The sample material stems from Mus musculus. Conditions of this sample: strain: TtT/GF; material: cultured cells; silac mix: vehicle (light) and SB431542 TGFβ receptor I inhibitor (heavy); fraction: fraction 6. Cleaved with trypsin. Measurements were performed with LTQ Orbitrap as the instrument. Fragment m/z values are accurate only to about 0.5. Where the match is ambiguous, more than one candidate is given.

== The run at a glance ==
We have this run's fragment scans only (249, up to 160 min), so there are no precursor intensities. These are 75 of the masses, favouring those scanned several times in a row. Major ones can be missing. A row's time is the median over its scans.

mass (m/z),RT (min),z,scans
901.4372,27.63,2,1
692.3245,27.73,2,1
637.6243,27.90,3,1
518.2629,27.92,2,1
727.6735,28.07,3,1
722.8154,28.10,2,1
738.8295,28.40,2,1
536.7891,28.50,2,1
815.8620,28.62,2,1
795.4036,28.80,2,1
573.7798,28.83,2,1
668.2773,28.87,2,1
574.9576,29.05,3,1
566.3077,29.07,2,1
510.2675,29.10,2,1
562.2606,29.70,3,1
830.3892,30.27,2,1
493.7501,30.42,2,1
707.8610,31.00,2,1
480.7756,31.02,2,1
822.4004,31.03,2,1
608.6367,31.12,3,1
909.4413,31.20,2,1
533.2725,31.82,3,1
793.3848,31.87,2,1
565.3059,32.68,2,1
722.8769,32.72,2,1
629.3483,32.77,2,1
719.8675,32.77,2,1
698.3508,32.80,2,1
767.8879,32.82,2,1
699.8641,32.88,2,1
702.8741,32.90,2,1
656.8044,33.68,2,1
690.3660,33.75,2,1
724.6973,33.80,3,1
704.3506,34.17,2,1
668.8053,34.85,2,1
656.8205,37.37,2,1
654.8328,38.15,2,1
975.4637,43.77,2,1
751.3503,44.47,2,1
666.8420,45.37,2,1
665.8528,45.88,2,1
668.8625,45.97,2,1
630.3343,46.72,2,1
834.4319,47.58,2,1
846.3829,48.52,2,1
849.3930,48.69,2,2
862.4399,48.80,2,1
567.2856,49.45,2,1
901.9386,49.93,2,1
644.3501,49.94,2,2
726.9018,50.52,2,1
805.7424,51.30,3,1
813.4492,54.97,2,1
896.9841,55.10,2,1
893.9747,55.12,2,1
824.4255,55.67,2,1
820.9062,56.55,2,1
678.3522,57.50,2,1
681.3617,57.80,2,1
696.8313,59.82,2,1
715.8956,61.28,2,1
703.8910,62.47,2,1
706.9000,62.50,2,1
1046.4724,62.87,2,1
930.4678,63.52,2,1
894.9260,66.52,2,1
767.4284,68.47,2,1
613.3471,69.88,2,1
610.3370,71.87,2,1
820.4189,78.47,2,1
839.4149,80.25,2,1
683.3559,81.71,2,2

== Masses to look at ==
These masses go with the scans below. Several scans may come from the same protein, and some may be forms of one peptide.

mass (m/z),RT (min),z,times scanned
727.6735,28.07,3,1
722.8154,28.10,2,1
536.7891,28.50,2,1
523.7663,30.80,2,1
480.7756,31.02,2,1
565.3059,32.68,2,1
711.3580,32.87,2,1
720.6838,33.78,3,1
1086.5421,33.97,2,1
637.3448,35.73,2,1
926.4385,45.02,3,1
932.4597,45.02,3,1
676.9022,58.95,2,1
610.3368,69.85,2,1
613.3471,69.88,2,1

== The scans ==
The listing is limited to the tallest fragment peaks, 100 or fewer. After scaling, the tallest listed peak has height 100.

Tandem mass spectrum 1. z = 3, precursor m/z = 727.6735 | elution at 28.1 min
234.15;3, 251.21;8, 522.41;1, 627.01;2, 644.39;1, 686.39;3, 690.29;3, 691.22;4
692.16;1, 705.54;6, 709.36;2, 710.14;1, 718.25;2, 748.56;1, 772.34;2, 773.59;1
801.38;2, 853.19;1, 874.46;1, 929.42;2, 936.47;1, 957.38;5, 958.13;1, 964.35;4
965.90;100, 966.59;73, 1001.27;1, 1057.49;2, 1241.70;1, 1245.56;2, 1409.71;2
Peak labels: 686.39 (y(5)), 801.38 (y(6) +D), 929.42 (y(7) +Q), 1057.49 (y(8) +Q), 1241.70 (y(10) +AI), 1409.71 (y(12) +PA), 705.54 (y(12)(2+)), 965.90 (y(17)(2+)), 690.29 (y(18)(3+) +H), 251.21 (b(2) +IH), 627.01 (b(12)(2+)), 691.22 (b(13)(2+) +Q), 234.15 (b(2)-17)
Peptide: IHPEASHPAAIQQDSC(cam)EER(+6) - 0.99
Source protein: Protein Niban 1 (Niban1, Q3UW53)

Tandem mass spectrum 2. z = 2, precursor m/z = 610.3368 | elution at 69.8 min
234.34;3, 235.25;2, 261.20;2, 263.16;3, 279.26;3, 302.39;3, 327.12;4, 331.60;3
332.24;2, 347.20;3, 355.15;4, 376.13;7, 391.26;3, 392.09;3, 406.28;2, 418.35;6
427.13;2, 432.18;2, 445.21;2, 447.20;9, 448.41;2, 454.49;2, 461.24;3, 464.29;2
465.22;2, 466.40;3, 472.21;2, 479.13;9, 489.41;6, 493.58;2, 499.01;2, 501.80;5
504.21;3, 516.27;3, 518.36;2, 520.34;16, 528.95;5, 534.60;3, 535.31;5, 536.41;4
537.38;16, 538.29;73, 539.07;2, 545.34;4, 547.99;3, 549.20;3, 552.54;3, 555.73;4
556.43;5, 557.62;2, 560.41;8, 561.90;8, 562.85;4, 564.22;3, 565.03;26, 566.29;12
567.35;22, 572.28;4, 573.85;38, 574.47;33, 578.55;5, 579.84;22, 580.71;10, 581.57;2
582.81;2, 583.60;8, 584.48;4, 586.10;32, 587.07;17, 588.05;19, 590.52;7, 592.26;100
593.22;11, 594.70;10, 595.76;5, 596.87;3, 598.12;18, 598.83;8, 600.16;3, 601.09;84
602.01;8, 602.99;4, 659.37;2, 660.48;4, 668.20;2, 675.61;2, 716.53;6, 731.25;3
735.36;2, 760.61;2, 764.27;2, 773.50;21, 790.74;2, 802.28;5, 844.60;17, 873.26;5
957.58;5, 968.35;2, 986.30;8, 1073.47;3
Peak labels: 234.34 (y(2) +SK), 347.20 (y(3) +I), 418.35 (y(4) +A), 489.41 (y(5) +A), 560.41 (y(6) +A), 716.53 (y(8) +GV), 773.50 (y(9) +G), 844.60 (y(10) +A), 957.58 (y(11) +L), 263.16 (b(2) +DF), 376.13 (b(3) +L), 447.20 (b(4) +A), 504.21 (b(5) +G), 660.48 (b(7) +GV), 731.25 (b(8) +A), 802.28 (b(9) +A), 986.30 (b(11) +AI), 1073.47 (b(12) +S), 601.09 (precursor-18(2+))
Peptide: DFLAGGVAAAISK - 0.99
Source protein: ADP/ATP translocase 2 (Slc25a5, P51881)

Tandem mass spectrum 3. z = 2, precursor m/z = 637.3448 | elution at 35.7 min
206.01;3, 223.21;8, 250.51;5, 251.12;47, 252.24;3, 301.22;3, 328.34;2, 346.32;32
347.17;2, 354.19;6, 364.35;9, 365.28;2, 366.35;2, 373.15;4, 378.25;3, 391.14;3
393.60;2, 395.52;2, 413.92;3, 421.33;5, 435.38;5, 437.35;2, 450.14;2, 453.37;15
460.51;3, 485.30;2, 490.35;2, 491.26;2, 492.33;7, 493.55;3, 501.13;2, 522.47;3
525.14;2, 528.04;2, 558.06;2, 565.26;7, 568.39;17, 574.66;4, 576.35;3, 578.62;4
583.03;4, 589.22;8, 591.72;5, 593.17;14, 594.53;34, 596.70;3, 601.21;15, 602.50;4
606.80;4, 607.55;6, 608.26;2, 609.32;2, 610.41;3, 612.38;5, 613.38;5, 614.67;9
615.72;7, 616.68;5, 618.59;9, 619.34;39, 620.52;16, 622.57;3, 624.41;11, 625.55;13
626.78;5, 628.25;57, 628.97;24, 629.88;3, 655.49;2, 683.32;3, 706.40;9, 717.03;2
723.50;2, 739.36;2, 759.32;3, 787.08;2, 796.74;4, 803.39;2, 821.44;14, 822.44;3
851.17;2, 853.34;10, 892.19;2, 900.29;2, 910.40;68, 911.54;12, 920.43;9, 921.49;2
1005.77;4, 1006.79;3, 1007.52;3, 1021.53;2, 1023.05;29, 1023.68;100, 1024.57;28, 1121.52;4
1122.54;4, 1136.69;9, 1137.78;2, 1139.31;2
Peak labels: 354.19 (y(3) +SNK(+6)), 453.37 (y(4) +V), 568.39 (y(5) +D), 683.32 (y(6) +D), 853.34 (y(8) +GL), 910.40 (y(9) +G), 1023.68 (y(10) +I), 1136.69 (y(11) +L), 251.12 (b(2) +HL), 364.35 (b(3) +I), 421.33 (b(4) +G), 706.40 (b(7) +GLD), 821.44 (b(8) +D), 920.43 (b(9) +V), 1007.52 (b(10) +S), 1121.52 (b(11) +N), 435.38 (y(4)-18), 346.32 (b(3)-18), 223.21 (a(2)), 628.25 (precursor-18(2+)), 365.28 (b(3) isotope), 822.44 (b(8) isotope), 911.54 (y(9) isotope), 921.49 (b(9) isotope), 1024.57 (y(10) isotope), 1137.78 (y(11) isotope)
Peptide: HLIGGLDDVSNK(+6) - 0.99
Source protein: cGMP-dependent protein kinase 1 (Prkg1, P0C605)

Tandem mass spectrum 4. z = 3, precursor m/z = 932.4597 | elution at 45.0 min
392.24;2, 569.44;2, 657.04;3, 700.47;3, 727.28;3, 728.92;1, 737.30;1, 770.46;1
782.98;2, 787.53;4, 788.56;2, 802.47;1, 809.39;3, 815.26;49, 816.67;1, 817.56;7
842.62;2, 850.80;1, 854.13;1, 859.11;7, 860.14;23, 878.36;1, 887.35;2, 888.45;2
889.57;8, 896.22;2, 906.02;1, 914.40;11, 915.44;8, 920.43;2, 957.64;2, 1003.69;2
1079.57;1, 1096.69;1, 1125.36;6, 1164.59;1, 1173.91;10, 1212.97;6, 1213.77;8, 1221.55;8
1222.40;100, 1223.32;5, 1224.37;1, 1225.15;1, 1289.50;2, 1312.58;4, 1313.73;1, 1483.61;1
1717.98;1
Peak labels: 787.53 (y(7)), 957.64 (y(9) +GI), 1312.58 (y(12) +PEE), 657.04 (y(12)(2+)), 859.11 (y(16)(2+)), 1003.69 (y(19)(2+) +SSD), 1125.36 (y(22)(2+) +GGE), 1173.91 (y(23)(2+) +P), 1222.40 (y(24)(2+) +P), 815.26 (y(24)(3+)), 1289.50 (y(25)(2+) +K(+6)), 860.14 (y(25)(3+)), 788.56 (y(7) isotope), 1313.73 (y(12) isotope)
Peptide: SMK(+6)PPGGESSDLFGSPEEGISSSK(+6)PNR(+6) - 0.99
Source protein: Jupiter microtubule associated homolog 2 (Jpt2, Q6PGH2)

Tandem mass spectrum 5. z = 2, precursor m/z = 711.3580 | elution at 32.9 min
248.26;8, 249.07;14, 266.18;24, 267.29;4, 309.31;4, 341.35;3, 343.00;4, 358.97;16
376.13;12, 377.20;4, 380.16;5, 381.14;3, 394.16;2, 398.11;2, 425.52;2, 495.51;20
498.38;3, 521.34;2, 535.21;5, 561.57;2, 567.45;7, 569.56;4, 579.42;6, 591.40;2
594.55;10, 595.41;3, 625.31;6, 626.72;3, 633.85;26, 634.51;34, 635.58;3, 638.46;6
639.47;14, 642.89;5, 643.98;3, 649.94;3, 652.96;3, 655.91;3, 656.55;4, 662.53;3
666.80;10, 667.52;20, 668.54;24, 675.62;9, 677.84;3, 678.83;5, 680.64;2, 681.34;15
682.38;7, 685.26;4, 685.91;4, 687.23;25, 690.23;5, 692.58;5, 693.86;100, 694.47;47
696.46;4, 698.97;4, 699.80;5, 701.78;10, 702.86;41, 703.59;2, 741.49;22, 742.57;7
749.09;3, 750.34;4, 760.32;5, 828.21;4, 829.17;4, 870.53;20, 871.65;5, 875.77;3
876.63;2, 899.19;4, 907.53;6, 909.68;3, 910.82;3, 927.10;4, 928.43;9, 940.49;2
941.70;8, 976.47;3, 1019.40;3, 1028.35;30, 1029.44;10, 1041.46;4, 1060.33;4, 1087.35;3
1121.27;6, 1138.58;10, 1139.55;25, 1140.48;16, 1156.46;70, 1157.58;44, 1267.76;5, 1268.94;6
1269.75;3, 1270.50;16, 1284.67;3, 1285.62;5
Peak labels: 495.51 (y(4)), 594.55 (y(5) +V), 741.49 (y(6) +F), 870.53 (y(7) +E), 941.70 (y(8) +A), 1028.35 (y(9) +S), 1284.67 (y(11) +QQ), 394.16 (b(3) +HQQ), 681.34 (b(6) +SAE), 1041.46 (b(9) +FVN), 1267.76 (y(11)-17), 633.85 (y(11)-18(2+)), 249.07 (b(2)-17), 376.13 (b(3)-18), 535.21 (b(5)-17), 266.18 (b(2) or y(2)), 1138.58 (b(10)-18 or y(10)-18), 1139.55 (b(10)-17 or y(10)-17), 1156.46 (y(10) or b(10)), 595.41 (y(5) isotope), 682.38 (b(6) isotope), 742.57 (y(6) isotope), 871.65 (y(7) isotope), 1029.44 (y(9) isotope)
Peptide: HQQSAEFVNDLK(+6) - 0.99
Source protein: Mutated in colorectal cancers (Mcc, E9PWI3)

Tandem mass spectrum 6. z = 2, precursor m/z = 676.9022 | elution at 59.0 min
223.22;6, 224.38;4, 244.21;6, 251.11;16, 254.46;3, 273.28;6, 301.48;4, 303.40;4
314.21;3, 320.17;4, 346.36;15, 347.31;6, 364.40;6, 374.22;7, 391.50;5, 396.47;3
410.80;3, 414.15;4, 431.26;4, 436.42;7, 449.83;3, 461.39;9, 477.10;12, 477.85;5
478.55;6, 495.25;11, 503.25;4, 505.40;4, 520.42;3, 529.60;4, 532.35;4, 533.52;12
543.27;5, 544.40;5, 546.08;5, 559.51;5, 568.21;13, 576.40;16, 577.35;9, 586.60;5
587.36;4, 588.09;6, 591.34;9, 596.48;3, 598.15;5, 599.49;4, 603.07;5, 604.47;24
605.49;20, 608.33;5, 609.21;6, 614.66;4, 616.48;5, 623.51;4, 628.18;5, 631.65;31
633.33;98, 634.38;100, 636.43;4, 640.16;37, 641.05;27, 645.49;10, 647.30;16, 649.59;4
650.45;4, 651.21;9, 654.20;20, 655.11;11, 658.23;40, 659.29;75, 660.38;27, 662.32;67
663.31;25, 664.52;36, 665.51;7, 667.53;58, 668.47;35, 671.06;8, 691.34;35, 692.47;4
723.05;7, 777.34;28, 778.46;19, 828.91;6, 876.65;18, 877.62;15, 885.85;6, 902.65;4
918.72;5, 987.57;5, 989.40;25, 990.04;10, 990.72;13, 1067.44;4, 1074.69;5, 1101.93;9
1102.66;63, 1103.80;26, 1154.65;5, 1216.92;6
Peak labels: 662.32 (y(6)), 777.34 (y(7) +D), 989.40 (y(9) +LV), 495.25 (y(9)(2+)), 1102.66 (y(10) +L), 608.33 (y(11)(2+) +L), 251.11 (b(2) +HL), 576.40 (b(5) +LLV), 691.34 (b(6) +D), 1154.65 (b(11)-18), 346.36 (b(6)(2+) or b(3)-18), 667.53 (precursor-18(2+)), 663.31 (y(6) isotope), 692.47 (b(6) isotope), 1103.80 (y(10) isotope)
Peptide: HLLLVDPEGVVR(+6) - 0.99
Source protein: SHC-transforming protein 1 (Shc1, P98083) (or a close relative)

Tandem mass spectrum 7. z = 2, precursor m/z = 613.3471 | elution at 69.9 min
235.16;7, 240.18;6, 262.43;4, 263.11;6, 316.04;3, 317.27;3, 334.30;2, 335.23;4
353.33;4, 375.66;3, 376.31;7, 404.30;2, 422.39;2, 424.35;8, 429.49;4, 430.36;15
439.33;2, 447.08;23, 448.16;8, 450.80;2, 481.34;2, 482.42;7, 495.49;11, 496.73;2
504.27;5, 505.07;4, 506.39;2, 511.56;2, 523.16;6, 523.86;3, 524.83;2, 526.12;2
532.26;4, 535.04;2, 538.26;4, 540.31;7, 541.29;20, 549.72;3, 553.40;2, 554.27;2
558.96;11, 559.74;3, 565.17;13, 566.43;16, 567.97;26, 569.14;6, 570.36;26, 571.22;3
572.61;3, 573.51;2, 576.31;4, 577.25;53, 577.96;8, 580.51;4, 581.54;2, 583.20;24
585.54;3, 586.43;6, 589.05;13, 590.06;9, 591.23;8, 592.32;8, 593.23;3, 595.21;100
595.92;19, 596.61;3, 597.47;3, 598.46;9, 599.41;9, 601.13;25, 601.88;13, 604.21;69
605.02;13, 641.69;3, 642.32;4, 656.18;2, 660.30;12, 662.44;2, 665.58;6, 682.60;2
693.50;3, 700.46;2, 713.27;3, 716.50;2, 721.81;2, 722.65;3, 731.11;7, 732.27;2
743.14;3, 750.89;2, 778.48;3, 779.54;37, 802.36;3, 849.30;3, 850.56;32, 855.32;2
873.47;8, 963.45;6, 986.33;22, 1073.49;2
Against scan 2, this peptide measures about 6.02 Da heavier. The peaks in common include that scan's b(2), b(3), b(4), b(5), b(7), b(9) and b(11). Moved by the same mass: that scan's y(2) to 240.18, y(3) to 353.33, y(4) to 424.35, y(5) to 495.49, y(6) to 566.43.
Peak labels: 240.18 (y(2) +SK(+6)), 353.33 (y(3) +I), 424.35 (y(4) +A), 495.49 (y(5) +A), 566.43 (y(6) +A), 665.58 (y(7) +V), 779.54 (y(9) +GG), 850.56 (y(10) +A), 263.11 (b(2) +DF), 376.31 (b(3) +L), 447.08 (b(4) +A), 504.27 (b(5) +G), 660.30 (b(7) +GV), 802.36 (b(9) +AA), 873.47 (b(10) +A), 986.33 (b(11) +I), 642.32 (b(7)-18), 235.16 (a(2)), 604.21 (precursor-18(2+)), 448.16 (b(4) isotope)
Peptide: DFLAGGVAAAISK(+6) - 0.99
Source protein: ADP/ATP translocase 2 (Slc25a5, P51881)

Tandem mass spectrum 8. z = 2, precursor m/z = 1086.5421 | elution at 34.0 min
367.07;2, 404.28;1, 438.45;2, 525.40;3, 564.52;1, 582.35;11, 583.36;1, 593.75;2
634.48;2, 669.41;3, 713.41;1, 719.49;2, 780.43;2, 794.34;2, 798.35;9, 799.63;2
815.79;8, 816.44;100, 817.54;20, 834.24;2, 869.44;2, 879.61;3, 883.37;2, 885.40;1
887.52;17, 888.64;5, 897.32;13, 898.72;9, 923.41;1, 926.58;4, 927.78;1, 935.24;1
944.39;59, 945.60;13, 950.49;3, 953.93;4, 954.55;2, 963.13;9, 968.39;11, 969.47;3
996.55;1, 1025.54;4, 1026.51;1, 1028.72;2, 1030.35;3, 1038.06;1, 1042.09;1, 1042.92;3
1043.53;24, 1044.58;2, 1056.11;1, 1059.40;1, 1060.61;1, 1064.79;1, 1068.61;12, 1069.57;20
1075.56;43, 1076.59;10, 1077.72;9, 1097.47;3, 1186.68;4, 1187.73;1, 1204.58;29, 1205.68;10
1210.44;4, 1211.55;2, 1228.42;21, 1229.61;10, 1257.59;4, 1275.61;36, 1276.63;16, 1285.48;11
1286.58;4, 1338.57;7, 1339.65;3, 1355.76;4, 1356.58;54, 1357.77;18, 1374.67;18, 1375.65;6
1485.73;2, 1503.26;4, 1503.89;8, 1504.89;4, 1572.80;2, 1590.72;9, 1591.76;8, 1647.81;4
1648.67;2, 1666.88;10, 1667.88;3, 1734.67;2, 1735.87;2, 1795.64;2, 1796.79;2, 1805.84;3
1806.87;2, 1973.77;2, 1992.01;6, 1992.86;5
Peak labels: 367.07 (y(3) +SVR(+6)), 525.40 (y(5) +SA), 582.35 (y(6) +G), 816.44 (y(8) +PH), 887.52 (y(9) +A), 944.39 (y(10) +G), 1075.56 (y(11) +M), 1204.58 (y(12) +E), 1275.61 (y(13) +A), 1374.67 (y(14) +V), 1503.89 (y(15) +E), 1666.88 (y(16) +Y), 898.72 (y(17)(2+) +E), 963.13 (y(18)(2+) +E), 669.41 (b(5)), 798.35 (b(6) +E), 897.32 (b(7) +V), 968.39 (b(8) +A), 1097.47 (b(9) +E), 1228.42 (b(10) +M), 1285.48 (b(11) +G), 1356.58 (b(12) +A), 1590.72 (b(14) +PH), 1647.81 (b(15) +G), 1734.67 (b(16) +S), 1805.84 (b(17) +A), 1992.01 (b(19) +SV), 926.58 (y(10)-18), 1186.68 (y(12)-18), 1485.73 (y(15)-18), 953.93 (y(18)-18(2+)), 879.61 (b(7)-18), 950.49 (b(8)-18), 1210.44 (b(10)-18), 1338.57 (b(12)-18), 1069.57 (a(9)), 583.36 (y(6) isotope), 817.54 (y(8) isotope), 888.64 (y(9) isotope), 969.47 (b(8) isotope), 1076.59 (y(11) isotope), 1187.73 (y(12)-18 isotope), 1205.68 (y(12) isotope), 1229.61 (b(10) isotope), 1276.63 (y(13) isotope), 1286.58 (b(11) isotope), 1357.77 (b(12) isotope), 1375.65 (y(14) isotope), 1504.89 (y(15) isotope), 1591.76 (b(14) isotope), 1667.88 (y(16) isotope), 1806.87 (b(17) isotope), 1992.86 (b(19) isotope)
Peptide: IK(+6)EEYEVAEMGAPHGSASVR(+6) - 0.99
Source protein: Interferon-induced transmembrane protein 3 (Ifitm3, Q9CQW9)

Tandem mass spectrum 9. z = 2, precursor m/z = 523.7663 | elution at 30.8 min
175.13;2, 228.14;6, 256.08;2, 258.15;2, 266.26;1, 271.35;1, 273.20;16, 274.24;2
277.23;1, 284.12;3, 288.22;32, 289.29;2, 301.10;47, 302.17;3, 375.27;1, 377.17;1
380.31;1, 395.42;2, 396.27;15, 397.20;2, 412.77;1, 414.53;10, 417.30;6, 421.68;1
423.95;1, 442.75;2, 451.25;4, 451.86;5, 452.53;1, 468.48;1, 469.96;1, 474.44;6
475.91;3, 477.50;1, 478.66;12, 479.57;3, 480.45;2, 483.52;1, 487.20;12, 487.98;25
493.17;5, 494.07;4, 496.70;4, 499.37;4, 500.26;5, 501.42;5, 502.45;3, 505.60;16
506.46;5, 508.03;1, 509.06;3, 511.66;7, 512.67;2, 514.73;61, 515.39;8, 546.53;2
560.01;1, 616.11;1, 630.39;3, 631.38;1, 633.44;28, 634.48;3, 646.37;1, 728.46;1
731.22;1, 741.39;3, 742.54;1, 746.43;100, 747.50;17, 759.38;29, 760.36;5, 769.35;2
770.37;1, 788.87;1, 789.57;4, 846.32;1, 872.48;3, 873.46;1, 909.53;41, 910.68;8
Peak labels: 288.22 (y(2) +LR), 417.30 (y(3) +E), 633.44 (y(5) +SE), 746.43 (y(6) +L), 909.53 (y(7) +Y), 301.10 (b(2) +HY), 630.39 (b(5) +LSE), 759.38 (b(6) +E), 872.48 (b(7) +L), 396.27 (b(3)-18), 741.39 (b(6)-18), 273.20 (a(2)), 514.73 (precursor-18(2+)), 631.38 (b(5) isotope), 634.48 (y(5) isotope), 742.54 (b(6)-18 isotope), 747.50 (y(6) isotope), 760.36 (b(6) isotope), 873.46 (b(7) isotope), 910.68 (y(7) isotope)
Peptide: HYLSEELR - 0.90

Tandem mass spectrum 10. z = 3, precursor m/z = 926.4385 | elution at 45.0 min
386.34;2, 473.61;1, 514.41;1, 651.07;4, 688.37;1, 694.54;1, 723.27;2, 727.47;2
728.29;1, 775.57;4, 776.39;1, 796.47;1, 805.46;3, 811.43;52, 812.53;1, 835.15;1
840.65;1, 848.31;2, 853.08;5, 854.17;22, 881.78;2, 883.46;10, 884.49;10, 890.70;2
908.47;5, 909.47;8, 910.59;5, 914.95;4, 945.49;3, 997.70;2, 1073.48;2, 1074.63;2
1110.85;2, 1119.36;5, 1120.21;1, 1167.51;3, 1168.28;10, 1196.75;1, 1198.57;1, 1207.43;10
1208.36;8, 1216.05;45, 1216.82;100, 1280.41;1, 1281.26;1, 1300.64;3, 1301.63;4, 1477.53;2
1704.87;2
Peak labels: 775.57 (y(7)), 1300.64 (y(12)), 651.07 (y(12)(2+)), 1704.87 (y(16)), 727.47 (y(21)(3+)), 1119.36 (y(22)(2+) +G), 1167.51 (y(23)(2+) +P), 1216.05 (y(24)(2+) +P), 811.43 (y(24)(3+)), 1073.48 (b(11)), 854.17 (y(25)(3+) or b(9)-17), 1207.43 (y(24)-18(2+) or y(24)-17(2+)), 776.39 (y(7) isotope)
Peptide: SMKPPGGESSDLFGSPEEGISSSKPNR - 0.99
Source protein: Jupiter microtubule associated homolog 2 (Jpt2, Q6PGH2)

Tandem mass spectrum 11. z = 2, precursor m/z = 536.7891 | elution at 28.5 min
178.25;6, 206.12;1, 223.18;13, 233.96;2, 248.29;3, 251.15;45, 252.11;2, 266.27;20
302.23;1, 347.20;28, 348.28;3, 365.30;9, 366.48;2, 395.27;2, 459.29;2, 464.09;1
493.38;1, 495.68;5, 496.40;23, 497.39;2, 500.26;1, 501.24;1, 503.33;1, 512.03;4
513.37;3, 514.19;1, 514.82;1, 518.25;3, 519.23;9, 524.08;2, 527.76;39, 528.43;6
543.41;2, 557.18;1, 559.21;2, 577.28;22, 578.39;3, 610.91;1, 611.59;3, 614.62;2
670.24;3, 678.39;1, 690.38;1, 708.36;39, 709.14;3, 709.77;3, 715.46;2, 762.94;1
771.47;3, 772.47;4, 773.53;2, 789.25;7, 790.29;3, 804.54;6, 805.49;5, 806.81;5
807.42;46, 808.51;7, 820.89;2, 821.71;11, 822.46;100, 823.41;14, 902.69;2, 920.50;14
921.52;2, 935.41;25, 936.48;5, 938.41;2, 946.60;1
Peak labels: 266.27 (y(2) +LK(+6)), 395.27 (y(3) +E), 496.40 (y(4) +T), 708.36 (y(6) +PD), 822.46 (y(7) +N), 935.41 (y(8) +L), 251.15 (b(2) +HL), 365.30 (b(3) +N), 577.28 (b(5) +PD), 678.39 (b(6) +T), 807.42 (b(7) +E), 920.50 (b(8) +L), 248.29 (y(2)-18), 804.54 (y(7)-18), 347.20 (b(3)-18), 223.18 (a(2)), 527.76 (precursor-18(2+)), 366.48 (b(3) isotope), 497.39 (y(4) isotope), 578.39 (b(5) isotope), 808.51 (b(7) isotope), 823.41 (y(7) isotope), 921.52 (b(8) isotope), 936.48 (y(8) isotope)
Peptide: HLNPDTELK(+6) - 0.99
Source protein: Ribosome quality control complex subunit TCF25 (Tcf25, Q8R3L2)

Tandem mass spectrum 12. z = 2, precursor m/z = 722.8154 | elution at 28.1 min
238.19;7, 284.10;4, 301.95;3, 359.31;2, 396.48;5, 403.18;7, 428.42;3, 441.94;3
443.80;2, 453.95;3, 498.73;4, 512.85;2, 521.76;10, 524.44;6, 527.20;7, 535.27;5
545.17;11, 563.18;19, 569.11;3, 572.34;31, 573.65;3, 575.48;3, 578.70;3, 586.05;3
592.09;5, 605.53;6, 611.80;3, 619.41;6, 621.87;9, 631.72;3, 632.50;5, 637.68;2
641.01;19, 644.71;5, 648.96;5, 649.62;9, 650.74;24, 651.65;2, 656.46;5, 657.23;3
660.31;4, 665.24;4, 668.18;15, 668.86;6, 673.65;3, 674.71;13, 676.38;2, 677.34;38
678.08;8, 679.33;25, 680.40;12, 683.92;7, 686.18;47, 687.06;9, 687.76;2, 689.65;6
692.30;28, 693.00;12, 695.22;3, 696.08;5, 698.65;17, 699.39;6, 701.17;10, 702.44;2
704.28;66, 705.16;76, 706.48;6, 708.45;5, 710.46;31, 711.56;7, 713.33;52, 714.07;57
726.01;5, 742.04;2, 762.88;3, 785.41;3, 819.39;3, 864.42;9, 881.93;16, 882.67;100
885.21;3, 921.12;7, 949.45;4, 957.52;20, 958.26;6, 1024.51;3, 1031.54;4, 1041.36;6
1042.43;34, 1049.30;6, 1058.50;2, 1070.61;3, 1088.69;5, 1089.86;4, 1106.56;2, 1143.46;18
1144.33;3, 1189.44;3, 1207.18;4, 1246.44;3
Peak labels: 238.19 (y(2) +GR(+6)), 785.41 (y(7)), 1042.43 (y(9) +C(cam)P), 521.76 (y(9)(2+)), 1143.46 (y(10) +T), 572.34 (y(10)(2+)), 621.87 (y(11)(2+) +V), 403.18 (b(4)), 563.18 (b(5) +C(cam)), 660.31 (b(6) +P), 1049.30 (b(9) +TC(cam)Q), 864.42 (y(8)-18), 1024.51 (y(9)-18), 284.10 (b(3)-18), 545.17 (b(5)-18), 1189.44 (b(11)-18), 1246.44 (b(12)-18), 535.27 (a(5)), 714.07 (precursor-18(2+)), 1144.33 (y(10) isotope)
Peptide: DSVTC(cam)PTC(cam)QGTGR(+6) - 0.99
Source protein: Transmembrane protein 106B (Tmem106b, Q80X71)

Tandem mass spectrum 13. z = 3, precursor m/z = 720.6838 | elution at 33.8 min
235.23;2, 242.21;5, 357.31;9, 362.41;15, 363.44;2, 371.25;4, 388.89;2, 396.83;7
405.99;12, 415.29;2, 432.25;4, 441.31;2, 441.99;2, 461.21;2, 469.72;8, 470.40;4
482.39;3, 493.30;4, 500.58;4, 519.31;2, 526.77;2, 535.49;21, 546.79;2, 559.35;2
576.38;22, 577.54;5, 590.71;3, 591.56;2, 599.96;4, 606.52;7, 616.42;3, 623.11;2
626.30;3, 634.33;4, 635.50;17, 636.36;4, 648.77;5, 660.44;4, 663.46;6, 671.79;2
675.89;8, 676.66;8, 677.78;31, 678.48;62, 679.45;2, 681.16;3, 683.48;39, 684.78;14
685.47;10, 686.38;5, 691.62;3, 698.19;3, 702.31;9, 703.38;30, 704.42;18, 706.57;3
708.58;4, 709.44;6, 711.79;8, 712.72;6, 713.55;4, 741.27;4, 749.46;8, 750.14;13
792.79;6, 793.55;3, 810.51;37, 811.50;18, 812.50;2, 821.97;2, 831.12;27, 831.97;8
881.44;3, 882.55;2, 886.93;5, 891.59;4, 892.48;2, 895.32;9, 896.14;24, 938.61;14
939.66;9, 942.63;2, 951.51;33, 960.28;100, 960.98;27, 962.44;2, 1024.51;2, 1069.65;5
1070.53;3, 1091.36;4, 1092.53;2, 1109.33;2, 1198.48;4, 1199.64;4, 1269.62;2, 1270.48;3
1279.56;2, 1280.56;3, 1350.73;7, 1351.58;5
Peak labels: 432.25 (y(4)), 519.31 (y(5) +S), 576.38 (y(6) +G), 810.51 (y(8) +PH), 405.99 (y(8)(2+)), 881.44 (y(9) +A), 938.61 (y(10) +G), 1069.65 (y(11) +M), 535.49 (y(11)(2+)), 1198.48 (y(12) +E), 599.96 (y(12)(2+)), 1269.62 (y(13) +A), 635.50 (y(13)(2+)), 684.78 (y(14)(2+) +V), 749.46 (y(15)(2+) +E), 831.12 (y(16)(2+) +Y), 895.32 (y(17)(2+) +E), 960.28 (y(18)(2+) +E), 683.48 (y(19)(3+) +K), 242.21 (b(2) +IK), 371.25 (b(3) +E), 663.46 (b(5) +EY), 962.44 (b(8) +EVA), 1279.56 (b(11) +EMG), 1350.73 (b(12) +A), 357.31 (y(7)(2+) or y(11)(3+)), 577.54 (y(6) isotope), 811.50 (y(8) isotope), 882.55 (y(9) isotope), 939.66 (y(10) isotope), 1070.53 (y(11) isotope), 1351.58 (b(12) isotope)
Peptide: IKEEYEVAEMGAPHGSASVR - 0.99
Source protein: Interferon-induced transmembrane protein 3 (Ifitm3, Q9CQW9)

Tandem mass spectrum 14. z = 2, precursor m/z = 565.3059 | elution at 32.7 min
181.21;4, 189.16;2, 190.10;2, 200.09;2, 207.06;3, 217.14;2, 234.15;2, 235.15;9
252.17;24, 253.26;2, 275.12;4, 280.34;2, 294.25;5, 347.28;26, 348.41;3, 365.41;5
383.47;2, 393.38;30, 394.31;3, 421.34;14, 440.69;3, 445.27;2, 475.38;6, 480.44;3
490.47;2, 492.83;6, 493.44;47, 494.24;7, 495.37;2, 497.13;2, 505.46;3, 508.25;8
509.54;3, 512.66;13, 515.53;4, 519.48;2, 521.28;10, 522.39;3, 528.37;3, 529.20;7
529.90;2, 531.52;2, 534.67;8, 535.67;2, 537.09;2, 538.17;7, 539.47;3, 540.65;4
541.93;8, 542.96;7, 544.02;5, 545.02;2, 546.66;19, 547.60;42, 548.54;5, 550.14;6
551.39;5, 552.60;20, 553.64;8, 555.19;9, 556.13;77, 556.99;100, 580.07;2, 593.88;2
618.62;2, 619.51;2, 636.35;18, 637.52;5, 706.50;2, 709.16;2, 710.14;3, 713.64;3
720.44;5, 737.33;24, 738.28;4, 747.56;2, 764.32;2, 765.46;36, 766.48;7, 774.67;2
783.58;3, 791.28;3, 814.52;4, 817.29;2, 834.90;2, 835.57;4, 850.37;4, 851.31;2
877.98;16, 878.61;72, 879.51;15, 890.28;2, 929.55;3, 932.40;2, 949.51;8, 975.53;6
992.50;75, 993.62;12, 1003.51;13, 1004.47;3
Peak labels: 181.21 (y(1) +R(+6)), 280.34 (y(2) +V), 393.38 (y(3) +L), 636.35 (y(5) +QD), 765.46 (y(6) +E), 878.61 (y(7) +L), 992.50 (y(8) +N), 252.17 (b(2) +HN), 737.33 (b(6)), 850.37 (b(7) +L), 949.51 (b(8) +V), 975.53 (y(8)-17), 234.15 (b(2)-18), 235.15 (b(2)-17), 347.28 (b(3)-18), 932.40 (b(8)-17), 556.13 (precursor-18(2+)), 394.31 (y(3) isotope), 637.52 (y(5) isotope), 738.28 (b(6) isotope), 766.48 (y(6) isotope), 851.31 (b(7) isotope), 879.51 (y(7) isotope), 993.62 (y(8) isotope)
Peptide: HNLEQDLVR(+6) - 0.99
Source protein: Serine/threonine-protein kinase TAO1 (Taok1, Q5F2E8)

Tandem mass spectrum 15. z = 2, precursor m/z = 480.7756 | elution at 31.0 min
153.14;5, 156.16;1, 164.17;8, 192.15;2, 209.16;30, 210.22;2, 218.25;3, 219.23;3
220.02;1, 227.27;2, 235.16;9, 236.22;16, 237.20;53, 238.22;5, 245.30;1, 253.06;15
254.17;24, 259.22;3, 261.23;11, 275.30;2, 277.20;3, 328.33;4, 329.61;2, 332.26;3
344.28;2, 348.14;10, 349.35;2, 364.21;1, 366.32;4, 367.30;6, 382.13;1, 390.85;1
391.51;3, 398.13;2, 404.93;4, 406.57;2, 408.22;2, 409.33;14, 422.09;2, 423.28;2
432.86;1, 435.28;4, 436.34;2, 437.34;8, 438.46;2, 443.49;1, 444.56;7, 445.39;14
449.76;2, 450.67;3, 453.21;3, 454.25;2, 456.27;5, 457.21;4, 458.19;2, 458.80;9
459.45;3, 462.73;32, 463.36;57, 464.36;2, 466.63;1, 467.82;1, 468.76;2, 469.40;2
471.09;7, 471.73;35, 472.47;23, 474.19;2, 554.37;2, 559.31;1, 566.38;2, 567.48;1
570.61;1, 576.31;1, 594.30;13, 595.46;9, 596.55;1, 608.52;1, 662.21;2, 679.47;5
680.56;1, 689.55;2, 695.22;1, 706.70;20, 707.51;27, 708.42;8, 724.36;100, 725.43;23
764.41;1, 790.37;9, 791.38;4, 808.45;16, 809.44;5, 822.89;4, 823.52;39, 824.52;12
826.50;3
Peak labels: 153.14 (y(1) +K(+6)), 254.17 (y(2) +T), 367.30 (y(3) +L), 724.36 (y(6) +EDL), 823.52 (y(7) +V), 237.20 (b(2) +HV), 366.32 (b(3) +E), 594.30 (b(5) +DL), 808.45 (b(7) +LT), 236.22 (y(2)-18), 348.14 (b(3)-18), 790.37 (b(7)-18), 209.16 (a(2)), 453.21 (a(4)), 463.36 (y(4)-17 or b(4)-18), 707.51 (b(6) or y(6)-17), 471.73 (precursor-18(2+)), 725.43 (y(6) isotope), 791.38 (b(7)-18 isotope), 809.44 (b(7) isotope), 824.52 (y(7) isotope)
Peptide: HVEDLLTK(+6) - 0.99
Source protein: Nucleoprotein TPR (Tpr, F6ZDS4)

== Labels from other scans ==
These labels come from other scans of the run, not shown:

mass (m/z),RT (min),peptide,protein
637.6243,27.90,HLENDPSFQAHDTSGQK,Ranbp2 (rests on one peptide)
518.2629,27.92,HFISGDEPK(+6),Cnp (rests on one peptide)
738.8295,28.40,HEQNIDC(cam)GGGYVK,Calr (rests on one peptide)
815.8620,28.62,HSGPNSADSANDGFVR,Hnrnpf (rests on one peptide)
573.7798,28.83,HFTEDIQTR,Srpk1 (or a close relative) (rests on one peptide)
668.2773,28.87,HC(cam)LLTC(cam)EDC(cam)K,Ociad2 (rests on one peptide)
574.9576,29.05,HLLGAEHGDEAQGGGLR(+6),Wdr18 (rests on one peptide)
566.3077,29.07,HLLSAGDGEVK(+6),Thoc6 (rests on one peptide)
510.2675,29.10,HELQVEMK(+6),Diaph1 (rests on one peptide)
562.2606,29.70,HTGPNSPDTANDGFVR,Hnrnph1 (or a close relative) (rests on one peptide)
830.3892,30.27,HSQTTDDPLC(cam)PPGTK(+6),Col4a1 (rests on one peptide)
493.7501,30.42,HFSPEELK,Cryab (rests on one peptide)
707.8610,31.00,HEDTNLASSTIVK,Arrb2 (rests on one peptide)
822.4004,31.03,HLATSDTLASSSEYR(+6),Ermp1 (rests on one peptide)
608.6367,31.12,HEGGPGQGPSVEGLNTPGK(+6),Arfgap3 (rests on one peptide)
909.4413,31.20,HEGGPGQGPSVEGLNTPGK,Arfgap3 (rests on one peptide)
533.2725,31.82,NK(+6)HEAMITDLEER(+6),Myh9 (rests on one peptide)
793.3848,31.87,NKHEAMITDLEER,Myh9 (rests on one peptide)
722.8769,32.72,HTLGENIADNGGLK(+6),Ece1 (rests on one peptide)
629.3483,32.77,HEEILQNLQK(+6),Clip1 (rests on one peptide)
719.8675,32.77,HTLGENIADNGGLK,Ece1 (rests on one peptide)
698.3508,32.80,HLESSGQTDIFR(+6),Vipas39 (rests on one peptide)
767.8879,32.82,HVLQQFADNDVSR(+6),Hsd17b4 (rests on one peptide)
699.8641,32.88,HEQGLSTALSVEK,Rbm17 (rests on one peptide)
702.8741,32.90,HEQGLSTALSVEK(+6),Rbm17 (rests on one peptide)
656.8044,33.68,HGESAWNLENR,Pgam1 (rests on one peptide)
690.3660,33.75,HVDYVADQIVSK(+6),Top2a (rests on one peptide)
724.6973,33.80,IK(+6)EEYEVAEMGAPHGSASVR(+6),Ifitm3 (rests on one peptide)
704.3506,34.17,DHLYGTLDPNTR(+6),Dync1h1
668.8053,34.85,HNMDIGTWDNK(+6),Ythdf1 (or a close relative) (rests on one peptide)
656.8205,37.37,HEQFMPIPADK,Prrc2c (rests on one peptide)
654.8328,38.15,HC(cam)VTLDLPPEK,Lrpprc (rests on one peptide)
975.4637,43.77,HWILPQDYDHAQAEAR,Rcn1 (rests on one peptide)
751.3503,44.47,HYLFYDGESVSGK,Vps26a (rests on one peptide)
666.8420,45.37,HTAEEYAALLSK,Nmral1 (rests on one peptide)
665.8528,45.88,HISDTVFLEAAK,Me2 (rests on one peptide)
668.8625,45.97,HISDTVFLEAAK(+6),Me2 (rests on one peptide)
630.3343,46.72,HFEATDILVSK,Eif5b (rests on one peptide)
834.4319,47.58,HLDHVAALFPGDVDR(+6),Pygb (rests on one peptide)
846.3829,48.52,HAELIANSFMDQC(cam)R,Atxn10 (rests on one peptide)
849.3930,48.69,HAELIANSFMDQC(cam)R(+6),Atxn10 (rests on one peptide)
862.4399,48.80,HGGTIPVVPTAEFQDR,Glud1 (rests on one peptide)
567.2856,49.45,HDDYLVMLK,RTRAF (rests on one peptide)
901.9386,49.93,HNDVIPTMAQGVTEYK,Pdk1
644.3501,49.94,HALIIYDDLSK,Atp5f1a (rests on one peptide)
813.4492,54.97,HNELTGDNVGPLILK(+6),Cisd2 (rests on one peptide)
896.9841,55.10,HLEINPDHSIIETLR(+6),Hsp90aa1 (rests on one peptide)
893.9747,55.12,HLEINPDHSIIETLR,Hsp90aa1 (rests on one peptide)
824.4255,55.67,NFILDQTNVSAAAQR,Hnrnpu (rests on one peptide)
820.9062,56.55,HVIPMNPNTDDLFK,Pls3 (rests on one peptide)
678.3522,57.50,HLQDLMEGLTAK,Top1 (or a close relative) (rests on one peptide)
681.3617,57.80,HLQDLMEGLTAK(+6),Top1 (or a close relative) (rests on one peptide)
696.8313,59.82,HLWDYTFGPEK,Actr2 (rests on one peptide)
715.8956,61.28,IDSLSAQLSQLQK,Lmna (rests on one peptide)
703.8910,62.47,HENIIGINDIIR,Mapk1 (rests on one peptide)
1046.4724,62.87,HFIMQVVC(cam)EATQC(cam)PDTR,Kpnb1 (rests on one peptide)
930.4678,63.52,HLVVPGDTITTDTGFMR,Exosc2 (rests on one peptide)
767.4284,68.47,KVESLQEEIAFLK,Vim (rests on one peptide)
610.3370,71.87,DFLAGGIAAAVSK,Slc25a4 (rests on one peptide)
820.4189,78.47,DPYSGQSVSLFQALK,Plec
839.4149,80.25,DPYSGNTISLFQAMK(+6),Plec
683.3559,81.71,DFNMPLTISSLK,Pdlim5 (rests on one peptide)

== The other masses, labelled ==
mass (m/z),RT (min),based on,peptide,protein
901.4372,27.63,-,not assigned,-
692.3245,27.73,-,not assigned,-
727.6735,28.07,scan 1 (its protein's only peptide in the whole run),IHPEASHPAAIQQDSC(cam)EER(+6),Niban1 (rests on one peptide)
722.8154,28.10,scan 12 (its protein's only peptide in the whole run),DSVTC(cam)PTC(cam)QGTGR(+6),Tmem106b (rests on one peptide)
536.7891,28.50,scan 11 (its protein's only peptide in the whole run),HLNPDTELK(+6),Tcf25 (rests on one peptide)
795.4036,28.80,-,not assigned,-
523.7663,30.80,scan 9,HYLSEELR,-
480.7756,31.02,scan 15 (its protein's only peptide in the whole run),HVEDLLTK(+6),Tpr (rests on one peptide)
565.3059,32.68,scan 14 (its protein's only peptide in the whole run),HNLEQDLVR(+6),Taok1 (rests on one peptide)
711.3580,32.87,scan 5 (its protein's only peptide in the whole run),HQQSAEFVNDLK(+6),Mcc (rests on one peptide)
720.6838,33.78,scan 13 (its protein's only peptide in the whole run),IKEEYEVAEMGAPHGSASVR,Ifitm3 (rests on one peptide)
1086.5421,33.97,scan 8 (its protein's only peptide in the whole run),IK(+6)EEYEVAEMGAPHGSASVR(+6),Ifitm3 (rests on one peptide)
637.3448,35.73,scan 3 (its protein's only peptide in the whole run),HLIGGLDDVSNK(+6),Prkg1 (rests on one peptide)
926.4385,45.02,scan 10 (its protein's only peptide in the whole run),SMKPPGGESSDLFGSPEEGISSSKPNR,Jpt2 (rests on one peptide)
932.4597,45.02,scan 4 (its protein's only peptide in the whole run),SMK(+6)PPGGESSDLFGSPEEGISSSK(+6)PNR(+6),Jpt2 (rests on one peptide)
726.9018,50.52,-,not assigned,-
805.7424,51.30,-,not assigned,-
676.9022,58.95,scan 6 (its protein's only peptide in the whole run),HLLLVDPEGVVR(+6),Shc1 (or a close relative) (rests on one peptide)
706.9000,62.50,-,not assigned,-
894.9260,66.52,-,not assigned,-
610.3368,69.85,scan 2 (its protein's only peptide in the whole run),DFLAGGVAAAISK,Slc25a5 (rests on one peptide)
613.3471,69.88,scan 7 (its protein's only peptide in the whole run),DFLAGGVAAAISK(+6),Slc25a5 (rests on one peptide)